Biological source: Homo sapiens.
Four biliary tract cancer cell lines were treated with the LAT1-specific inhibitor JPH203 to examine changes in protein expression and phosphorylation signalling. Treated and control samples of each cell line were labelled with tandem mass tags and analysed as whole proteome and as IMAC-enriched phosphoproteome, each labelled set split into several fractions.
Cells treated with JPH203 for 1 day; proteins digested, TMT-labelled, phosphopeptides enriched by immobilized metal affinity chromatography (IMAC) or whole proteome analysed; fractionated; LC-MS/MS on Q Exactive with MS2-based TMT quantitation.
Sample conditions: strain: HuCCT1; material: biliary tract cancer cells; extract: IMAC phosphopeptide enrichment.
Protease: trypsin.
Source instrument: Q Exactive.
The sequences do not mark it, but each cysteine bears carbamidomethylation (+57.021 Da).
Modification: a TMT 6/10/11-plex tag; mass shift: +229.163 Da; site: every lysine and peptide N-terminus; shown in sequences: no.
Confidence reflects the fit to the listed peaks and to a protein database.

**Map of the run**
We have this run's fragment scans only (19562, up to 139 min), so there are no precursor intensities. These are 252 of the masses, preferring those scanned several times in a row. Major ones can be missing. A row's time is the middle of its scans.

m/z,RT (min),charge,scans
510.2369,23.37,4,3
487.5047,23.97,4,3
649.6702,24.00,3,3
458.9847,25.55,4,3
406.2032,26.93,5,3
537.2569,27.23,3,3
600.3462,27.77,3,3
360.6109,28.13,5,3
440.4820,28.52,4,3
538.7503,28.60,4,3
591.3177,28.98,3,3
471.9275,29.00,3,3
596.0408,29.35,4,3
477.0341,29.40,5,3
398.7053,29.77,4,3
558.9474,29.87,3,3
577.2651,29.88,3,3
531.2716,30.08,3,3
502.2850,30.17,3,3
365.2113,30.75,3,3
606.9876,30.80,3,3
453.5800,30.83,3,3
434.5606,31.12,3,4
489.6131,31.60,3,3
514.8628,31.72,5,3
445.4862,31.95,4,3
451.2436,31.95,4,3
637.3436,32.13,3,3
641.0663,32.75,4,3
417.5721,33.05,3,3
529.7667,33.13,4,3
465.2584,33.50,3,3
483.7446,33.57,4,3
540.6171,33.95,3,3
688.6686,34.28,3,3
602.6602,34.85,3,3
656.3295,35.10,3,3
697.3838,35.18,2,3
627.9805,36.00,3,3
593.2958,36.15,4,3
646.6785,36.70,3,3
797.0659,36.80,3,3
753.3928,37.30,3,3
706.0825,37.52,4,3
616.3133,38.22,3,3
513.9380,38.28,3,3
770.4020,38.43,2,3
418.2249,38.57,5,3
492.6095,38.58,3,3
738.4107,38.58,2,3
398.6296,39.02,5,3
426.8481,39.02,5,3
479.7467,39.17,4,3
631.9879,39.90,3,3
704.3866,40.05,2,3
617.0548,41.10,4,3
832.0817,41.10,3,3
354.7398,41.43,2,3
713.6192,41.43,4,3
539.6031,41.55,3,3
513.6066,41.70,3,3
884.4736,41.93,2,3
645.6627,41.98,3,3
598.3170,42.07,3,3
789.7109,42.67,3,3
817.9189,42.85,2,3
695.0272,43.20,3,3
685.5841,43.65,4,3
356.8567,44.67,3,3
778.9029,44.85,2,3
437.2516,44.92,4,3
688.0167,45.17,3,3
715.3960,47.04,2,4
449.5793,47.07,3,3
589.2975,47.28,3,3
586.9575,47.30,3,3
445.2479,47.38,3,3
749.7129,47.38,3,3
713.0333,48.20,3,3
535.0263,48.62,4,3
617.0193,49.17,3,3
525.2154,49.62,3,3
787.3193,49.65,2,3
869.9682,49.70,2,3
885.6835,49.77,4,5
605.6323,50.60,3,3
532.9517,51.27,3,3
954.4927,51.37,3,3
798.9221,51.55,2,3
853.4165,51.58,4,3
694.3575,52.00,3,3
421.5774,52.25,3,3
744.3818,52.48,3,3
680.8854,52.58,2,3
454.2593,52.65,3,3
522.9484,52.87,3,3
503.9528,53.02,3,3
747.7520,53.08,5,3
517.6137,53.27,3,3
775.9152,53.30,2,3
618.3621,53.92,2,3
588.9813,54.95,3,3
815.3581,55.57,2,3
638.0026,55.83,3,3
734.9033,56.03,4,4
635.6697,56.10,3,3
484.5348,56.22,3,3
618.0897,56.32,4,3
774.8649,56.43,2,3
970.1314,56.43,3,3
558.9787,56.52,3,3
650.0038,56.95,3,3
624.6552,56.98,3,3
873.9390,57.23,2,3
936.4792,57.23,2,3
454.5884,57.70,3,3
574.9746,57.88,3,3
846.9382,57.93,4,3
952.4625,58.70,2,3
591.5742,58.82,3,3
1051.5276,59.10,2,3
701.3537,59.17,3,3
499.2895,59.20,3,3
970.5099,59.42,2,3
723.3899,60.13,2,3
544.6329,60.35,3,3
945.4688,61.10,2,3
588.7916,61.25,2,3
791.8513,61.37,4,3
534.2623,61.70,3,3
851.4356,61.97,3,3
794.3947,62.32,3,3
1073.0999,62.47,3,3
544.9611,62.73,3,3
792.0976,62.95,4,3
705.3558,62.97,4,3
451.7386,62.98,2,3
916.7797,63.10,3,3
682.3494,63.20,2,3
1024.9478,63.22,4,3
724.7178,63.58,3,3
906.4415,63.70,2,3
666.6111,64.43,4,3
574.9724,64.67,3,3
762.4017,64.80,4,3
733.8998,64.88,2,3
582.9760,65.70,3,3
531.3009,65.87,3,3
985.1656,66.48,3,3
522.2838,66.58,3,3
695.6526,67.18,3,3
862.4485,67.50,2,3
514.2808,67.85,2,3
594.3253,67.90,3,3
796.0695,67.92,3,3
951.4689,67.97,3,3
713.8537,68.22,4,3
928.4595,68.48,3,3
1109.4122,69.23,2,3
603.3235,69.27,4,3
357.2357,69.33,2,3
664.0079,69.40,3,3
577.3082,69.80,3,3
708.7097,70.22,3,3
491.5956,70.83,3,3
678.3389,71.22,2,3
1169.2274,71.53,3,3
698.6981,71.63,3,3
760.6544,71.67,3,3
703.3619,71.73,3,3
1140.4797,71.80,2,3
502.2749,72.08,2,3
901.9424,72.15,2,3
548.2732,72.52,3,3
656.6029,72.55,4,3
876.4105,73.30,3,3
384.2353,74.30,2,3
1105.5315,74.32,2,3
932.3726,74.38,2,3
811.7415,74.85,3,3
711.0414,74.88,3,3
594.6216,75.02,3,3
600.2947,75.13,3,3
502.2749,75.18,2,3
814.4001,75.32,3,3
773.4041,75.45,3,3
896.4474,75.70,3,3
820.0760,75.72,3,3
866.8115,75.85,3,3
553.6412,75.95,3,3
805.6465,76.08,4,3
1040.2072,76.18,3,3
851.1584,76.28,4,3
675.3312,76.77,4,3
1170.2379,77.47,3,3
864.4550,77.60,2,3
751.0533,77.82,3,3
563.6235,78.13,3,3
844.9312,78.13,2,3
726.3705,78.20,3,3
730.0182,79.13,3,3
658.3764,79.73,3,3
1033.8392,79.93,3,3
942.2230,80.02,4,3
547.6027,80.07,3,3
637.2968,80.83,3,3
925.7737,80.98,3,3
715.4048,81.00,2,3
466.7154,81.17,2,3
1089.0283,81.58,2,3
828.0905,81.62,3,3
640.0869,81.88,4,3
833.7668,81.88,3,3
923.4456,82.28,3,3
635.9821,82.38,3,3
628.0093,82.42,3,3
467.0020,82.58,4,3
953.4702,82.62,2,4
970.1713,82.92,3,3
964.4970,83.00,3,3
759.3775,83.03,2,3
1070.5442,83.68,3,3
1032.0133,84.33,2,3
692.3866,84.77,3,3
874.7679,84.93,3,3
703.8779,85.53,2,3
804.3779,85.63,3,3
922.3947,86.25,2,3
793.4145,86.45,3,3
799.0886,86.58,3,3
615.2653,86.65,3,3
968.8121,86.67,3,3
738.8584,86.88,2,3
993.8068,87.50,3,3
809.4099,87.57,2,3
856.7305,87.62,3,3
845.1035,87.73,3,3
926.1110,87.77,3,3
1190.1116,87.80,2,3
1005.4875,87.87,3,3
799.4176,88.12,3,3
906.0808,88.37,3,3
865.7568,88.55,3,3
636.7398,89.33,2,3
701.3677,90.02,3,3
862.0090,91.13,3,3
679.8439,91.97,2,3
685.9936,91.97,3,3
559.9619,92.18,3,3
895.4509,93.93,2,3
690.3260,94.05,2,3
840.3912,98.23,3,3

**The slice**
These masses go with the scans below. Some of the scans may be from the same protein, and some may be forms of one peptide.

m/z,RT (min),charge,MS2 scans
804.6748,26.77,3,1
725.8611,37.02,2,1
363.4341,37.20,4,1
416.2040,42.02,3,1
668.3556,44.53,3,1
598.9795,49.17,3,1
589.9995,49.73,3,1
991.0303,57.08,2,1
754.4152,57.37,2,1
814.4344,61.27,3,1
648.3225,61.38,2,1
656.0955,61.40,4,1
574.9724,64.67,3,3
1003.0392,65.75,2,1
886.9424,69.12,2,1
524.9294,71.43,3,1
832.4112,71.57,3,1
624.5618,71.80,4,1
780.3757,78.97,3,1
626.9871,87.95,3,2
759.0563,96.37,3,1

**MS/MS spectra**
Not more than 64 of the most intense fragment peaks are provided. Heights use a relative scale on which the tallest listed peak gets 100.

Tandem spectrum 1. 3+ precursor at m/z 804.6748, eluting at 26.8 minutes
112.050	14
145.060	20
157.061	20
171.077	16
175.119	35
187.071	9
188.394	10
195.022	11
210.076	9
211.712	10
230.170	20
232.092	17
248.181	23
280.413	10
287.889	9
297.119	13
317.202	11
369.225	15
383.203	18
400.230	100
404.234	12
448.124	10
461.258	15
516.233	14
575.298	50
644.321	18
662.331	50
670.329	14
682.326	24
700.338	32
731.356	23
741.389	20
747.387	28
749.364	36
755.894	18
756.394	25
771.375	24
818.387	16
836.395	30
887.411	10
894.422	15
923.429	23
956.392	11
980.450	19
Call: SSGNSSSSGSGSGSTSAGSSS(ph)PGAR [medium]; alternatively SSGNSSSSGSGSGSTSAGSS(ph)SPGAR [very low]; alternatively SSGNSSSSGSGSGSTSAGS(ph)SSPGAR [very low]
From: Aspartyl/asparaginyl beta-hydroxylase (ASPH, Q12797)
Fragment annotation, taking the likeliest candidate: {"int SG": 145.060, "y1": 175.119, "whole tag": 230.170, "int SSG": 232.092, "b1": 317.202, "y4-NH3": 383.203, "y4": 400.230, "b2": 404.234, "b3": 461.258, "b4": 575.298, "b5-H2O": 644.321, "b5": 662.331, "y8-H3PO4": 700.338, "b6-H2O": 731.356, "b6": 749.364, "y9-H3PO4": 771.375, "b7-H2O": 818.387, "b7": 836.395, "b8": 923.429, "y10": 956.392, "b9": 980.450}

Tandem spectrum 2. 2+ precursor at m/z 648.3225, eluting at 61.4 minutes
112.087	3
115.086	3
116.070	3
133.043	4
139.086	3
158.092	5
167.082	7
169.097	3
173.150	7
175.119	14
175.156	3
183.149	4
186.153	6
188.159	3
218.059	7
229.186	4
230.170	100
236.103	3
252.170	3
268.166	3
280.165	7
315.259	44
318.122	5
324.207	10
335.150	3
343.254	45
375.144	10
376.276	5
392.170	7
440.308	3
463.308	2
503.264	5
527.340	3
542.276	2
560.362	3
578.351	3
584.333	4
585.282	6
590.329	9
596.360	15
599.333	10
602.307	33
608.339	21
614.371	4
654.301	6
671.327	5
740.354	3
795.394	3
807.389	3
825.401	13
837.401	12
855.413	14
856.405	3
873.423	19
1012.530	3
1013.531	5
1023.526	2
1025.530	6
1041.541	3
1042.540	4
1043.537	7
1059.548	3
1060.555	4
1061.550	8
Call: LPSS(ph)PLGCR [high]
From: Holliday junction recognition protein (HJURP, Q8NCD3)
Fragment annotation: {"imm(R-NH3)": 112.087, "imm(C(cam))": 133.043, "y1-NH3": 158.092, "y1": 175.119, "whole tag": 230.170, "int PLG": 268.166, "a1": 315.259, "y2-NH3": 318.122, "y2": 335.150, "b1": 343.254, "y3-NH3": 375.144, "y3": 392.170, "b2": 440.308, "b3": 527.340, "y5-NH3": 585.282, "b4-H3PO4": 596.360, "parent-H3PO4 2+": 599.333, "y5": 602.307, "y6-H3PO4": 671.327, "y8-H3PO4": 855.413}

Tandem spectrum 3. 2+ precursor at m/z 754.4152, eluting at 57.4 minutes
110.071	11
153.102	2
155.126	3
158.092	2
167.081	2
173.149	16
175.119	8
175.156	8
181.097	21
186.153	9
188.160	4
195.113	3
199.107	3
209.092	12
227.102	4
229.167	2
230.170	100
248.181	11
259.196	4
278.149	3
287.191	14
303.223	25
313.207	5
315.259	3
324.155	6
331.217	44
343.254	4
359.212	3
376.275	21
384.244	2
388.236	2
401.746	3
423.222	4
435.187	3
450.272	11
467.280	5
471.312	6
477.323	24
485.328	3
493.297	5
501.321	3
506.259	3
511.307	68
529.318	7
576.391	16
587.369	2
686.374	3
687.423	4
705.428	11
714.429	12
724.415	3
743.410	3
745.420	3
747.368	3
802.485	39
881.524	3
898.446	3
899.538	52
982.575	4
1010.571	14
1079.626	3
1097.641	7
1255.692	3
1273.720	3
Call: TPT(ph)PPEVTK [fairly high]; alternatively T(ph)PTPPEVTK [very low]
From: Spindle and kinetochore-associated protein 3 (SKA3, Q8IX90)
Fragment annotation, taking the likeliest candidate: {"int PP": 195.113, "int PE-CO": 199.107, "int PE-H2O": 209.092, "int PE": 227.102, "whole tag": 230.170, "a1": 303.223, "int PPE": 324.155, "b1": 331.217, "y1": 376.275, "y5 2+": 401.746, "int PPEV": 423.222, "y6 2+": 450.272, "y2": 477.323, "b3-H3PO4": 511.307, "y3": 576.391, "y4-H2O": 687.423, "y4": 705.428, "y5": 802.485, "y6-H2O": 881.524, "y6": 899.538, "y7-H3PO4": 982.575, "y8-H3PO4": 1079.626}

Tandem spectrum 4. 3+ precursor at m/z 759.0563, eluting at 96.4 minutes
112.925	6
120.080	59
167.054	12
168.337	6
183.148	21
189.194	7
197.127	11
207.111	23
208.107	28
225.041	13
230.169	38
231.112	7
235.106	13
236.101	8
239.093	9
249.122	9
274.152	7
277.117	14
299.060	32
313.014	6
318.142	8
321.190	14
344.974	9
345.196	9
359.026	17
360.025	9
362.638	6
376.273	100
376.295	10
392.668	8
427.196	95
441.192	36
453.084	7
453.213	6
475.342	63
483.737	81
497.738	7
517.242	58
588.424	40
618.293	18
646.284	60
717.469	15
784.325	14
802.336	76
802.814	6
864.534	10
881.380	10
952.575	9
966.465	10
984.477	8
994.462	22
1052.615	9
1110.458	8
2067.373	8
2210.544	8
Call: DGDESS(ph)PILTSFELVK [medium]; alternatively DGDES(ph)SPILTSFELVK [very low]
From: Phosphatidylinositol 3-kinase catalytic subunit type 3 (PIK3C3, Q8NEB9)
Fragment annotation, taking the likeliest candidate: {"imm(F)": 120.080, "int SF-CO": 207.111, "whole tag": 230.169, "int SF": 235.106, "int FE-CO": 249.122, "int FE": 277.117, "b1": 345.196, "y1": 376.273, "y2": 475.342, "b3": 517.242, "y3": 588.424, "a4": 618.293, "b4": 646.284, "y4": 717.469, "b6-H3PO4": 802.336, "y5": 864.534, "y7": 1052.615, "b8": 1110.458}

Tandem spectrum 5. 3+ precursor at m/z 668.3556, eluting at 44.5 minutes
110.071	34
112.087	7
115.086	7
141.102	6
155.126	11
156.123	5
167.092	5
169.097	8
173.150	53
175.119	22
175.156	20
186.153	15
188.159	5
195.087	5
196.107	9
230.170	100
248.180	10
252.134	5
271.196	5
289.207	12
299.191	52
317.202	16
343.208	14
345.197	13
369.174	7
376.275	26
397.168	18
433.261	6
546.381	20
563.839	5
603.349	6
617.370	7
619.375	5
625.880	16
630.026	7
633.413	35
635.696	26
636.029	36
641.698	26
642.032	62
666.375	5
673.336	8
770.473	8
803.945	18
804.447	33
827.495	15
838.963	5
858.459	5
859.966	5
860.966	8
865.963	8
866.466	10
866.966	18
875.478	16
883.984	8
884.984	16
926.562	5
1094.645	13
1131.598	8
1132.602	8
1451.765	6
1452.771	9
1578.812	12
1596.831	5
Call: S(ph)PSGDRPAVGHSGLK [high]
From: Zinc finger CCCH domain-containing protein 3 (ZC3H3, Q8IXZ2)
Fragment annotation: {"imm(H)": 110.071, "imm(R-NH3)": 112.087, "whole tag": 230.170, "a1": 369.174, "y1": 376.275, "b1": 397.168, "y3": 546.381, "y10-NH3 2+": 617.370, "y10 2+": 625.880, "y4": 633.413, "parent-H3PO4 3+": 635.696, "parent-H3PO4 3+ 13C": 636.029, "y5": 770.473, "y14 2+": 803.945, "y14 2+ 13C": 804.447, "y6": 827.495, "y7": 926.562, "y9": 1094.645}

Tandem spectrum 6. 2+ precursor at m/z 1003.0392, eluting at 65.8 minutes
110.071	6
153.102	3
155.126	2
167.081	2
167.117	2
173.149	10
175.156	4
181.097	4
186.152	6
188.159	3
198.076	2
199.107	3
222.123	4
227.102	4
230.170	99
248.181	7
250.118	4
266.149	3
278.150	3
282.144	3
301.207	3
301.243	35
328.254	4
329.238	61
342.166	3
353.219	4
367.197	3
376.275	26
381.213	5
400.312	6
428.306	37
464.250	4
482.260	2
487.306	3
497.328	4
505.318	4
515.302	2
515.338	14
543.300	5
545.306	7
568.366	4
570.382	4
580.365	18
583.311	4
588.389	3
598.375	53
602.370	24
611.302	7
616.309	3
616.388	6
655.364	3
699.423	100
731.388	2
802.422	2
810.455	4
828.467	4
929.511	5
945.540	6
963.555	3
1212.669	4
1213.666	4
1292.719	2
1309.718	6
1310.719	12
Call: VVST(ph)PPSVTEPPEK [high]
From: A-kinase anchor protein 1, mitochondrial (AKAP1, Q92667)
Fragment annotation: {"int EP-CO": 199.107, "int EP": 227.102, "whole tag": 230.170, "int PPS": 282.144, "a1": 301.243, "b1": 329.238, "y1": 376.275, "int PPSV": 381.213, "a2": 400.312, "b2": 428.306, "int PPSVT": 482.260, "y2-H2O": 487.306, "b3-H2O": 497.328, "y2": 505.318, "b3": 515.338, "b4-H3PO4": 598.375, "y3": 602.370, "int PPSVTE": 611.302, "y10 2+": 655.364, "y4": 699.423, "y5-H2O": 810.455, "y5": 828.467, "y6": 929.511, "y9": 1212.669, "y9 13C": 1213.666, "y10": 1309.718}

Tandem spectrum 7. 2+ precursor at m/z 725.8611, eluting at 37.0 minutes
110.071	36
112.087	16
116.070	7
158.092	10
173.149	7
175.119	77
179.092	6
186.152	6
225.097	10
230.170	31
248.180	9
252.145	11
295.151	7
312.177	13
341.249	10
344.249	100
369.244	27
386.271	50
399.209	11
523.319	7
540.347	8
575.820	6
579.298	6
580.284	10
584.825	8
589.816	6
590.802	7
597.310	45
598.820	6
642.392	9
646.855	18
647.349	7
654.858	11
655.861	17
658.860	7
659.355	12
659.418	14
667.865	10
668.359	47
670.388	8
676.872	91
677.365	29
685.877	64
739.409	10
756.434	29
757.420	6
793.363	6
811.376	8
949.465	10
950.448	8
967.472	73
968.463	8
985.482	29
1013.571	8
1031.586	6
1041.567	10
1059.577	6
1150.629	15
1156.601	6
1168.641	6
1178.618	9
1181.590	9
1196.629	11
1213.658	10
Call: RPGFS(ph)PTSHR [high]
From: General transcription factor 3C polypeptide 2 (GTF3C2, Q8WUA4)
Fragment annotation: {"imm(H)": 110.071, "imm(R-NH3)": 112.087, "y1-NH3": 158.092, "y1": 175.119, "int SH": 225.097, "whole tag": 230.170, "y2-NH3": 295.151, "y2": 312.177, "b1": 386.271, "y3": 399.209, "b3-NH3": 523.319, "b3": 540.347, "y5-H2O": 579.298, "y5-NH3": 580.284, "b9-H3PO4 2+": 589.816, "y5": 597.310, "b4-NH3": 670.388, "parent-H3PO4 2+": 676.872, "b5-H3PO4": 756.434, "y9-H3PO4": 967.472, "b8-H3PO4": 1041.567, "b9-H3PO4": 1178.618}

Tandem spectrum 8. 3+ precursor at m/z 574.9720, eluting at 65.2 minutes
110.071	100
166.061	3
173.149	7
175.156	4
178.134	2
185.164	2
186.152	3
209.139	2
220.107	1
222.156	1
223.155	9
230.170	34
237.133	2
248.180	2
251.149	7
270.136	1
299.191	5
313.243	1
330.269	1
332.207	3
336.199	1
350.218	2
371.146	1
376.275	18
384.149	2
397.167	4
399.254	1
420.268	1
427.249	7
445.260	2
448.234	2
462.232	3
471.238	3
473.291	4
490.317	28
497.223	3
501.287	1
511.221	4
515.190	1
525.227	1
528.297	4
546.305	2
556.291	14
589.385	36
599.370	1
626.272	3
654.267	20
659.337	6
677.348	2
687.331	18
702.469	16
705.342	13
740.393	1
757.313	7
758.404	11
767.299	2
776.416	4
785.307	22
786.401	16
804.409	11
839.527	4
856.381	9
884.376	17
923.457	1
Call: S(ph)QEMVHLVNK [high]
From: CD44 antigen (CD44, P16070)
Fragment annotation: {"imm(H)": 110.071, "int VH-CO": 209.139, "int HL-CO": 223.155, "whole tag": 230.170, "int VH": 237.133, "int HL": 251.149, "int VHL": 350.218, "y1": 376.275, "b1": 397.167, "y5 2+": 420.268, "b2-H3PO4": 427.249, "b6-H3PO4 2+": 462.232, "y2-NH3": 473.291, "y2": 490.317, "b6 2+": 511.221, "b2": 525.227, "b3-H3PO4": 556.291, "y3": 589.385, "a3": 626.272, "b3": 654.267, "b4-H3PO4": 687.331, "y4": 702.469, "a4": 757.313, "b4-H2O": 767.299, "b4": 785.307, "b5-H3PO4": 786.401, "y5": 839.527, "a5": 856.381, "b5": 884.376, "b6-H3PO4": 923.457}

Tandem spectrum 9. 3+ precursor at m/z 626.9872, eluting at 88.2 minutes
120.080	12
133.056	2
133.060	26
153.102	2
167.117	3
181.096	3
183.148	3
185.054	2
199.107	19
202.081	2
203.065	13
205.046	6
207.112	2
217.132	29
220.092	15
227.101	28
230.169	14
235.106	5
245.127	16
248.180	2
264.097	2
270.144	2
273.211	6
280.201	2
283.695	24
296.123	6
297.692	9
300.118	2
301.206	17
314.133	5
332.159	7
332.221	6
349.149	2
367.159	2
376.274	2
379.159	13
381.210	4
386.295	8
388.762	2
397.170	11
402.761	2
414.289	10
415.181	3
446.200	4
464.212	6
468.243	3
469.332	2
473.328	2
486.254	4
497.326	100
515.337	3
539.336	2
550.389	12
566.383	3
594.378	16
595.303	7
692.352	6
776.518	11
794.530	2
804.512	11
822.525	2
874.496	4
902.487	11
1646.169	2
Call: AIT(ph)PPLPESTVPFSN [high]
From: A-kinase anchor protein 1, mitochondrial (AKAP1, Q92667)
Fragment annotation: {"imm(F)": 120.080, "y1": 133.060, "int PE-CO": 199.107, "y2-H2O": 202.081, "y2-NH3": 203.065, "int FS-CO": 207.112, "int PF-CO": 217.132, "y2": 220.092, "int PE": 227.101, "whole tag": 230.169, "int FS": 235.106, "int PF": 245.127, "a1": 273.211, "int PES-H2O": 296.123, "b1": 301.206, "int PES": 314.133, "int PFS": 332.159, "y3-H2O": 349.149, "y3": 367.159, "a2": 386.295, "b2": 414.289, "int PEST": 415.181, "y4-H2O": 446.200, "y4": 464.212, "b3-H3PO4": 497.326, "b4-H3PO4": 594.378, "b3": 595.303, "b4": 692.352, "b6-H3PO4": 804.512, "a6": 874.496, "b6": 902.487}

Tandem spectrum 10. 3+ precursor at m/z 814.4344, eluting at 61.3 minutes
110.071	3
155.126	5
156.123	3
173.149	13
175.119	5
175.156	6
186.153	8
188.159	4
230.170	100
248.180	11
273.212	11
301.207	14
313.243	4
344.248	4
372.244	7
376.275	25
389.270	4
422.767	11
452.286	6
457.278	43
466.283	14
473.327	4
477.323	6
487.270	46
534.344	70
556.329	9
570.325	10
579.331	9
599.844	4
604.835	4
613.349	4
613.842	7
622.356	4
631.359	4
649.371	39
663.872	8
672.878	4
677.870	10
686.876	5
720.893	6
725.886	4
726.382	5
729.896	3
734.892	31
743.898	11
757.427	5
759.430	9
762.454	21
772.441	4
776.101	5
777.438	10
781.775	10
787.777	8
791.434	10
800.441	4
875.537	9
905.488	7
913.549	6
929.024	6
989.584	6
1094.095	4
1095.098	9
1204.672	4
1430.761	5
Call: AADKS(ph)PESQNLIDGTK [high]
From: Zinc finger protein 532 (ZNF532, Q9HCE3)
Fragment annotation: {"whole tag": 230.170, "a1": 273.212, "b1": 301.207, "a2": 344.248, "b2": 372.244, "y1": 376.275, "b4 2+": 422.767, "b5-H3PO4 2+": 457.278, "y2": 477.323, "b3": 487.270, "y3": 534.344, "b7-H3PO4 2+": 570.325, "b8-H3PO4 2+": 613.842, "y4-H2O": 631.359, "y4": 649.371, "b9-H3PO4 2+": 677.870, "b10-H3PO4 2+": 734.892, "y5": 762.454, "parent-H3PO4 3+": 781.775, "b11-H3PO4 2+": 791.434, "y6": 875.537, "b13-H3PO4 2+": 905.488, "b5-H3PO4": 913.549, "y13-H3PO4 2+": 929.024, "y7": 989.584, "y9": 1204.672, "y11": 1430.761}

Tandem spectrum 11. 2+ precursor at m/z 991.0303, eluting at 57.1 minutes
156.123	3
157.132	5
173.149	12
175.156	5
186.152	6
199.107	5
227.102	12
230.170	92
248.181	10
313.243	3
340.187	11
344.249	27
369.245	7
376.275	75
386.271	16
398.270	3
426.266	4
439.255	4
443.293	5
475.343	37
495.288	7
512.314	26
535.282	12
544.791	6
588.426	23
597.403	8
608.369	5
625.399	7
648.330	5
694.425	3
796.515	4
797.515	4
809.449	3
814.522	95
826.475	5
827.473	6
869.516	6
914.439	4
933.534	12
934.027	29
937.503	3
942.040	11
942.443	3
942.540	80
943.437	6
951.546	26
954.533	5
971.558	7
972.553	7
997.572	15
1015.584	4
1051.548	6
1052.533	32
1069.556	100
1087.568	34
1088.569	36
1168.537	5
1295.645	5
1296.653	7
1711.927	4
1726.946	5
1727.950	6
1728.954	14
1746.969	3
Call: RGS(ph)LSNAGDPEIVK [medium]; alternatively RGSLS(ph)NAGDPEIVK [very low]
From: Nardilysin (NRDC, O43847)
Fragment annotation, taking the likeliest candidate: {"int PE-CO": 199.107, "int PE": 227.102, "whole tag": 230.170, "int PEI": 340.187, "y1": 376.275, "b1": 386.271, "b2-NH3": 426.266, "int PEIV": 439.255, "b2": 443.293, "y2": 475.343, "b3-H3PO4": 512.314, "b9-H3PO4 2+": 535.282, "y3": 588.426, "b4-H3PO4": 625.399, "b11-H3PO4 2+": 648.330, "y5-H2O": 796.515, "y5": 814.522, "b6-H3PO4": 826.475, "b6-H3PO4 13C": 827.473, "parent-H3PO4 2+": 942.040, "b8-H3PO4": 954.533, "b9-H3PO4": 1069.556, "b11-H3PO4": 1295.645, "b11-H3PO4 13C": 1296.653}

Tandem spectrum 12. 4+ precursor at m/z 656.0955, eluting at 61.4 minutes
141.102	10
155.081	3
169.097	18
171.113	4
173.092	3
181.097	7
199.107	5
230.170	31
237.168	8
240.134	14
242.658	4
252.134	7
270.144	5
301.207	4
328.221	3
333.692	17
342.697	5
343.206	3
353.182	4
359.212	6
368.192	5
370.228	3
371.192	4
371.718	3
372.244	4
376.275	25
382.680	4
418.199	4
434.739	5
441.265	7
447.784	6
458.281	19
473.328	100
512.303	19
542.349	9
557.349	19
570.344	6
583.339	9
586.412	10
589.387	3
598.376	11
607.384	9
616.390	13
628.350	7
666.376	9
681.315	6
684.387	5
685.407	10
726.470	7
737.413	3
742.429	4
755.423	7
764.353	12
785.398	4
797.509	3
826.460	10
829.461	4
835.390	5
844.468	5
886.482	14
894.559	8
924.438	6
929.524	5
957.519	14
Call: AAS(ph)AATAAPTATPAAQESGTIPK [high]
From: Alkyldihydroxyacetonephosphate synthase, peroxisomal (AGPS, O00116)
Fragment annotation: {"int AP-CO": 141.102, "int AT-H2O": 155.081, "int AP": 169.097, "int PT-CO": 171.113, "int AT": 173.092, "int PT-H2O": 181.097, "int PT": 199.107, "whole tag": 230.170, "y2 2+": 237.168, "int AAP": 240.134, "int APT-H2O": 252.134, "int APT": 270.144, "b1": 301.207, "int PAAQ": 368.192, "int PTAT": 371.192, "b2": 372.244, "y1": 376.275, "b3-H3PO4": 441.265, "y2": 473.328, "b4-H3PO4": 512.303, "b5-H3PO4": 583.339, "y3": 586.412, "b5": 681.315, "b6-H3PO4": 684.387, "y5-H2O": 726.470, "b7-H3PO4": 755.423, "b6-H2O": 764.353, "b8-H3PO4": 826.460, "b7-H2O": 835.390, "b8": 924.438}

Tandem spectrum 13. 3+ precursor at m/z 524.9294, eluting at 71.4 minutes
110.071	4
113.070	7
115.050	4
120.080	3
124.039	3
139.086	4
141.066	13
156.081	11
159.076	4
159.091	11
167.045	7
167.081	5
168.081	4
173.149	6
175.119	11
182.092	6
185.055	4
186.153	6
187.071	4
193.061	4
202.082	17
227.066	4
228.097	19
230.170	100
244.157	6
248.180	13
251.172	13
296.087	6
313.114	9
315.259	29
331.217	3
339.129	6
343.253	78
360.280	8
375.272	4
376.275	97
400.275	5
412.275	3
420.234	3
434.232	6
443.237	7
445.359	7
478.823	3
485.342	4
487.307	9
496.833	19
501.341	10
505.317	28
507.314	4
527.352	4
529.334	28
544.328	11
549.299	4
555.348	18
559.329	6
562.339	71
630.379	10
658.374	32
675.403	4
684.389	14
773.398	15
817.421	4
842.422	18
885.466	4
Call: LWEDS(ph)AGEK [high]
From: Protein polybromo-1 (PBRM1, Q86U86)
Fragment annotation: {"int GE-CO": 159.076, "imm(W)": 159.091, "int GE": 187.071, "whole tag": 230.170, "y2-H2O 2+": 244.157, "a1": 315.259, "b1": 343.253, "y1": 376.275, "y2-H2O": 487.307, "a2": 501.341, "y2": 505.317, "b2": 529.334, "y3-H2O": 544.328, "y3": 562.339, "a3": 630.379, "b3": 658.374, "b4": 773.398, "y6-H3PO4": 817.421, "b5-H3PO4": 842.422}

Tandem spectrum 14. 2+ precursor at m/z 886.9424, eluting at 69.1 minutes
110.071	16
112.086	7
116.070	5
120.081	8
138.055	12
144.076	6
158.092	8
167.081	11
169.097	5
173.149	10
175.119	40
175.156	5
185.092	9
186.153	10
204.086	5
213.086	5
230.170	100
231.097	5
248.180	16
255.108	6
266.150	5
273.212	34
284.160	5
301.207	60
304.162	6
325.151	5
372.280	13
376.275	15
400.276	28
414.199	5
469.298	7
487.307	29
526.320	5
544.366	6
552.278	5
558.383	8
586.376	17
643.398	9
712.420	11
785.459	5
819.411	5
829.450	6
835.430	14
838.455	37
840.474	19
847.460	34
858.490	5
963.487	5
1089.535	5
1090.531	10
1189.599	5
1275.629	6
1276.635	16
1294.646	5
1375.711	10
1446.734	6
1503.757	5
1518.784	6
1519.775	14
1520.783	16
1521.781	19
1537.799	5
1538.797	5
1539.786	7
Call: AVSVGS(ph)QPSVFTER [high]
From: Tyrosine-protein phosphatase non-receptor type 21 (PTPN21, Q16825)
Fragment annotation: {"imm(R-NH3)": 112.086, "imm(F)": 120.081, "y1-NH3": 158.092, "y1": 175.119, "whole tag": 230.170, "int PSV-H2O": 266.150, "a1": 273.212, "int PSV": 284.160, "b1": 301.207, "y2": 304.162, "a2": 372.280, "b2": 400.276, "b3-H2O": 469.298, "b3": 487.307, "y4": 552.278, "a4": 558.383, "b4": 586.376, "b5": 643.398, "b6-H3PO4": 712.420, "y7": 835.430, "b7-H3PO4": 840.474, "y8": 963.487, "y10-H3PO4": 1089.535, "y12-H3PO4": 1275.629}

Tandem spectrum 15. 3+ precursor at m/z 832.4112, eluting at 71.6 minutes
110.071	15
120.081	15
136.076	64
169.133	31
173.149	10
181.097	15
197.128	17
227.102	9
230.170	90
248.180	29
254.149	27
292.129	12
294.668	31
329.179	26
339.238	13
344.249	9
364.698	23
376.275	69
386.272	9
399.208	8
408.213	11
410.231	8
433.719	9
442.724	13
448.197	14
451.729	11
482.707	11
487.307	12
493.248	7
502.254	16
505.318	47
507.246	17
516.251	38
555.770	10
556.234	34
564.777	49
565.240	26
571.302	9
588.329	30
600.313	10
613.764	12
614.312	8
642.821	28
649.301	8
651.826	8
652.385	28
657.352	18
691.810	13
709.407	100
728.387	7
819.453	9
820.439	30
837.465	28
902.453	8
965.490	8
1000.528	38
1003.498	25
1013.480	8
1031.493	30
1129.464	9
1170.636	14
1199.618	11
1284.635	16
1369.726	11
Call: RSDS(ph)ASSEPVGIYQGFEK [high]
From: Protein kinase C delta type (PRKCD, Q05655)
Fragment annotation: {"imm(F)": 120.081, "imm(Y)": 136.076, "int PV-CO": 169.133, "int PV": 197.128, "int EP": 227.102, "whole tag": 230.170, "int PVG": 254.149, "int YQ": 292.129, "b3 2+": 294.668, "b4-H3PO4 2+": 329.179, "b5-H3PO4 2+": 364.698, "y1": 376.275, "b1": 386.272, "b6-H3PO4 2+": 408.213, "y5-H2O 2+": 410.231, "b6-H2O 2+": 448.197, "b7-H3PO4 2+": 451.729, "y2-H2O": 487.307, "y2": 505.318, "b8-H3PO4 2+": 516.251, "b8-H2O 2+": 556.234, "b9-H3PO4 2+": 564.777, "b8 2+": 565.240, "b3-NH3": 571.302, "b3": 588.329, "b9 2+": 613.764, "b10-H3PO4 2+": 614.312, "b11-H3PO4 2+": 642.821, "y3": 652.385, "b4-H3PO4": 657.352, "b11 2+": 691.810, "y4": 709.407, "b5-H3PO4": 728.387, "y5-H2O": 819.453, "y5-NH3": 820.439, "y5": 837.465, "b7-H3PO4": 902.453, "y6": 1000.528, "b8-H3PO4": 1031.493, "b8": 1129.464, "y8": 1170.636, "b11-H3PO4": 1284.635}

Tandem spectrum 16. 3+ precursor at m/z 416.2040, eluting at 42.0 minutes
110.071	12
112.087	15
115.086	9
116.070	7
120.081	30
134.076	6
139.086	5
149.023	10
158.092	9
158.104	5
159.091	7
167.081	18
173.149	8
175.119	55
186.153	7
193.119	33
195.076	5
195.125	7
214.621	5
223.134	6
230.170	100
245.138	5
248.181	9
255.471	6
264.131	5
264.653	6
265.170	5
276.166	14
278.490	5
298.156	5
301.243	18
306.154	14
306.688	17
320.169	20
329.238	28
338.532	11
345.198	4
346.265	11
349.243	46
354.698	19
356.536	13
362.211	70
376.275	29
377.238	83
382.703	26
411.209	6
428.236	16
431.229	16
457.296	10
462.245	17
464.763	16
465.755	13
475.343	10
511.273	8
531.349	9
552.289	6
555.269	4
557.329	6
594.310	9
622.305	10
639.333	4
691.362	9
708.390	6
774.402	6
Call: FPT(ph)M(ox)NRR [high]
From: Protein kinase C delta type (PRKCD, Q05655)
Fragment annotation: {"imm(R-NH3)": 112.087, "imm(F)": 120.081, "y1-NH3": 158.092, "y1": 175.119, "y3-NH3 2+": 214.621, "y3 2+": 223.134, "whole tag": 230.170, "a1": 349.243, "b1": 377.238, "y3-NH3": 428.236, "b3-H3PO4": 557.329}

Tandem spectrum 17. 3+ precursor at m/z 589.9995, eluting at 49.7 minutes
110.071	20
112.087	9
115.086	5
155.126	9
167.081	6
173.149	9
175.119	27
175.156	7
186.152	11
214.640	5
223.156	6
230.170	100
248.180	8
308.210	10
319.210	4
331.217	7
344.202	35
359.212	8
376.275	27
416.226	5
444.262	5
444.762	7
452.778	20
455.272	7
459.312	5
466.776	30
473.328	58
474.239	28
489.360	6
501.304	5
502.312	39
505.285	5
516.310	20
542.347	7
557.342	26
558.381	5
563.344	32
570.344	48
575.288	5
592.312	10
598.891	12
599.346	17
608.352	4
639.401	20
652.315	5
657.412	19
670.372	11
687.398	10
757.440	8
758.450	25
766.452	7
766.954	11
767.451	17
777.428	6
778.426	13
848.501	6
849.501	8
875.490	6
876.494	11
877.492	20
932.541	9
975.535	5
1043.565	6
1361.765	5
Call: EDTKVPS(ph)PK [high]
From: Zinc finger protein 532 (ZNF532, Q9HCE3)
Fragment annotation: {"whole tag": 230.170, "a1": 331.217, "b1": 359.212, "y1": 376.275, "b4 2+": 466.776, "y2": 473.328, "b2": 474.239, "b5 2+": 516.310, "y3-H3PO4": 542.347, "parent-H3PO4 3+": 557.342, "int TKV": 558.381, "b3": 575.288, "y7-H3PO4 2+": 598.891, "b7-H3PO4 2+": 599.346, "y4-H3PO4": 639.401, "b4": 932.541}

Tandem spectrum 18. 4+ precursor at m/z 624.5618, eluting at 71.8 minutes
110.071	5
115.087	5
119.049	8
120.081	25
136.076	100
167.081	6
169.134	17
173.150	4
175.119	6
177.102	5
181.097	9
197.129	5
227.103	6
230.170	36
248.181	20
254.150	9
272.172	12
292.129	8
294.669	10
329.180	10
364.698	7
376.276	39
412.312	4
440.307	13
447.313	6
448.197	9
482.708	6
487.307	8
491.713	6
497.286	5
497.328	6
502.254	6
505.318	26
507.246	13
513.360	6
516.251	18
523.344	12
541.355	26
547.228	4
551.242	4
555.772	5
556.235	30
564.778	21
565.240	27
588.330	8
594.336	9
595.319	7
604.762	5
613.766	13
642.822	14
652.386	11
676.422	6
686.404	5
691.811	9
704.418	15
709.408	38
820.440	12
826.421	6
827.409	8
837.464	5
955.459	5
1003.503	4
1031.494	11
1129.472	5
The same neutral mass as scan 15, at another charge and at about the same time. Shared peaks include that scan's b8 2+, b9 2+, b11 2+, y1, y2, y3, y4 and y5.
Call: RSDS(ph)ASSEPVGIYQGFEK [fairly high]
From: Protein kinase C delta type (PRKCD, Q05655)
Fragment annotation: {"imm(F)": 120.081, "imm(Y)": 136.076, "int PV-CO": 169.134, "int PV": 197.129, "int EP": 227.103, "whole tag": 230.170, "int PVG": 254.150, "int YQ": 292.129, "b3 2+": 294.669, "b4-H3PO4 2+": 329.180, "b5-H3PO4 2+": 364.698, "y1": 376.276, "b6-H2O 2+": 448.197, "y2-H2O": 487.307, "b7-H2O 2+": 491.713, "y2": 505.318, "b8-H3PO4 2+": 516.251, "b8-H2O 2+": 556.235, "b9-H3PO4 2+": 564.778, "b8 2+": 565.240, "b3": 588.330, "b9-H2O 2+": 604.762, "b9 2+": 613.766, "b11-H3PO4 2+": 642.822, "y3": 652.386, "b11 2+": 691.811, "y4": 709.408, "y5-NH3": 820.440, "y5": 837.464, "b8-H3PO4": 1031.494, "b8": 1129.472}

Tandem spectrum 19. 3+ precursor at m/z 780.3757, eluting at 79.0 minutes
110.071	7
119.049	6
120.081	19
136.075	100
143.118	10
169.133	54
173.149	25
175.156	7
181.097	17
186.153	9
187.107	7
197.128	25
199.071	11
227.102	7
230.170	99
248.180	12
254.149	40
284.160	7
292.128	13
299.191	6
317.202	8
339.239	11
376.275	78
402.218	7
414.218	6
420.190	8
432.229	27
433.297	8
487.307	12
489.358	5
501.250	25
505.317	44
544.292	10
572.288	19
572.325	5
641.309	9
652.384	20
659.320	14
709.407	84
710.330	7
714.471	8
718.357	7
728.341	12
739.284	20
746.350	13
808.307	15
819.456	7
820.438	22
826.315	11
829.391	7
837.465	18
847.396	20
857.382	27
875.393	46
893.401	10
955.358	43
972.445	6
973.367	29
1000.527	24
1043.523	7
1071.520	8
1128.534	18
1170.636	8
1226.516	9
Relative to scan 15, this peptide measures about 156.11 Da lighter. Shared peaks include scan 15's y1, y2, y3, y4, y5, y6 and y8. Moved by the same mass: scan 15's b3 to 432.229 (b2 here), b8 to 973.367 (b7 here).
Call: SDS(ph)ASSEPVGIYQGFEK [high]
From: Protein kinase C delta type (PRKCD, Q05655)
Fragment annotation: {"imm(F)": 120.081, "imm(Y)": 136.075, "int PV-CO": 169.133, "int PV": 197.128, "int EP": 227.102, "whole tag": 230.170, "int PVG": 254.149, "int YQ": 292.128, "b1": 317.202, "y1": 376.275, "b2-H2O": 414.218, "b2": 432.229, "y2-H2O": 487.307, "b3-H3PO4": 501.250, "y2": 505.317, "b4-H3PO4": 572.288, "y3": 652.384, "b5-H3PO4": 659.320, "y4": 709.407, "b5-H2O": 739.284, "b6-H3PO4": 746.350, "y5-H2O": 819.456, "y5-NH3": 820.438, "b6-H2O": 826.315, "y5": 837.465, "b7-H3PO4": 875.393, "b7-H2O": 955.358, "b8-H3PO4": 972.445, "b7": 973.367, "y6": 1000.527, "b9-H3PO4": 1071.520, "b10-H3PO4": 1128.534, "y8": 1170.636, "b10": 1226.516}

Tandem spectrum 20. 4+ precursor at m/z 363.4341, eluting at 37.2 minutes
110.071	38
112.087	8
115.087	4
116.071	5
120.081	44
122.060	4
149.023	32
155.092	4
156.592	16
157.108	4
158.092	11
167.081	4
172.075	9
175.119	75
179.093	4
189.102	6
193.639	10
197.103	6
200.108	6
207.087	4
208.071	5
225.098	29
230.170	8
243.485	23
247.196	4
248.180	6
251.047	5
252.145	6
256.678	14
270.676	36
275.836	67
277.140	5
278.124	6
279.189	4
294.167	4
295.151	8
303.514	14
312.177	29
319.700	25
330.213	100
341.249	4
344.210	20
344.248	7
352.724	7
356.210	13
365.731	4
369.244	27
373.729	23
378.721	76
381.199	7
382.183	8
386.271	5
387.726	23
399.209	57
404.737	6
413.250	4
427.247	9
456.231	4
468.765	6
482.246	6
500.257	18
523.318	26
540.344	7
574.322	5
Same neutral mass as scan 7, at another charge and at about the same time. Recurring here: scan 7's b1, b3, y1, y2 and y3.
Call: RPGFS(ph)PTSHR [high]
From: General transcription factor 3C polypeptide 2 (GTF3C2, Q8WUA4)
Fragment annotation: {"imm(H)": 110.071, "imm(R-NH3)": 112.087, "imm(F)": 120.081, "y2 2+": 156.592, "y1-H2O": 157.108, "y1-NH3": 158.092, "y1": 175.119, "b1 2+": 193.639, "int SH-CO": 197.103, "y3 2+": 200.108, "int SH-H2O": 207.087, "int SH": 225.098, "whole tag": 230.170, "b3 2+": 270.676, "y2-H2O": 294.167, "y2-NH3": 295.151, "y2": 312.177, "b4 2+": 344.210, "b5-H3PO4 2+": 378.721, "y3-H2O": 381.199, "y3-NH3": 382.183, "b1": 386.271, "y3": 399.209, "b6-H3PO4 2+": 427.247, "y4-H2O": 482.246, "y4": 500.257, "b3-NH3": 523.318, "b3": 540.344}

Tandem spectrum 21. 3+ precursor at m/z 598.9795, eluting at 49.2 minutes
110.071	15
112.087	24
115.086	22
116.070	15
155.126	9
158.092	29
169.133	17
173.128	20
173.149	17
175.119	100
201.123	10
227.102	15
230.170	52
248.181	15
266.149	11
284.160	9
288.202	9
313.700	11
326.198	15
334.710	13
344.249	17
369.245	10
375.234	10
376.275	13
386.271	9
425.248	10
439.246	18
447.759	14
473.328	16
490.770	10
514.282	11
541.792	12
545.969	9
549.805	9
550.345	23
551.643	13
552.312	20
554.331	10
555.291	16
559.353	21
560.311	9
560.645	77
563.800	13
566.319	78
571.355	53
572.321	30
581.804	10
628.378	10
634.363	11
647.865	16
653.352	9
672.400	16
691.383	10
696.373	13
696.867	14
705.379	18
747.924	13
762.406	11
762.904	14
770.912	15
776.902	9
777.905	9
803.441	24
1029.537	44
Call: RGS(ph)RPEMTPVSLR [high]
From: GAS2-like protein 1 (GAS2L1, Q99501)
Fragment annotation: {"imm(R-NH3)": 112.087, "y1-NH3": 158.092, "y1": 175.119, "whole tag": 230.170, "int PVS-H2O": 266.149, "int PVS": 284.160, "y2": 288.202, "b4-H3PO4 2+": 334.710, "y3": 375.234, "b1": 386.271, "b6-H3PO4 2+": 447.759, "y5-NH3": 554.331, "b8-H3PO4 2+": 563.800, "parent-H3PO4 3+": 566.319, "y5": 571.355, "y6": 672.400, "b11-H3PO4 2+": 705.379, "y7": 803.441, "y9": 1029.537}

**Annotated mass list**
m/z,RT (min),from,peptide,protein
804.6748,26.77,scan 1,SSGNSSSSGSGSGSTSAGSSS(ph)PGAR (site uncertain),ASPH
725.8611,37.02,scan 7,RPGFS(ph)PTSHR,GTF3C2
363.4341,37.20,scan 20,RPGFS(ph)PTSHR,GTF3C2
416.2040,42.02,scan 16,FPT(ph)M(ox)NRR,PRKCD
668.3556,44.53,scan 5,S(ph)PSGDRPAVGHSGLK,ZC3H3
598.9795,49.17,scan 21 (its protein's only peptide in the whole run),RGS(ph)RPEMTPVSLR,GAS2L1 (rests on one peptide)
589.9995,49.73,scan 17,EDTKVPS(ph)PK,ZNF532
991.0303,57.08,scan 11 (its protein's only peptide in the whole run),RGS(ph)LSNAGDPEIVK (site uncertain),NRDC (rests on one peptide)
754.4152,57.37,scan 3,TPT(ph)PPEVTK (site uncertain),SKA3
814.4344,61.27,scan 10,AADKS(ph)PESQNLIDGTK,ZNF532
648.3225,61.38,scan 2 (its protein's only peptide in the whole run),LPSS(ph)PLGCR,HJURP (rests on one peptide)
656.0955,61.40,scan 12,AAS(ph)AATAAPTATPAAQESGTIPK,AGPS
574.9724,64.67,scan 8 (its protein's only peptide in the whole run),S(ph)QEMVHLVNK,CD44 (rests on one peptide)
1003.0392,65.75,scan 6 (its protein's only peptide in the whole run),VVST(ph)PPSVTEPPEK,AKAP1 (rests on one peptide)
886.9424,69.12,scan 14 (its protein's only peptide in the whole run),AVSVGS(ph)QPSVFTER,PTPN21 (rests on one peptide)
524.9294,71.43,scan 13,LWEDS(ph)AGEK,PBRM1
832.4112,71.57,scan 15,RSDS(ph)ASSEPVGIYQGFEK,PRKCD
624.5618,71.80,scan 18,RSDS(ph)ASSEPVGIYQGFEK,PRKCD
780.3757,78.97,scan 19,SDS(ph)ASSEPVGIYQGFEK,PRKCD
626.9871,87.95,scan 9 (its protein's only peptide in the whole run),AIT(ph)PPLPESTVPFSN,AKAP1 (rests on one peptide)
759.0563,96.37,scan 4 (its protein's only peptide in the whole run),DGDESS(ph)PILTSFELVK (site uncertain),PIK3C3 (rests on one peptide)

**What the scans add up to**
- Scans 6 and 9: 2 peptides of A-kinase anchor protein 1, mitochondrial (AKAP1, Q92667). These scans cover residues 67-80 and 531-545 of its 903 residues.
- Scans 10 and 17: 2 peptides of Zinc finger protein 532 (ZNF532, Q9HCE3). These scans cover residues 310-325 and 1134-1142 of its 1301 residues.
- Scans 15, 16, 18 and 19: 3 peptides of Protein kinase C delta type (PRKCD, Q05655). These scans cover residues 139-145 and 301-318 of its 676 residues.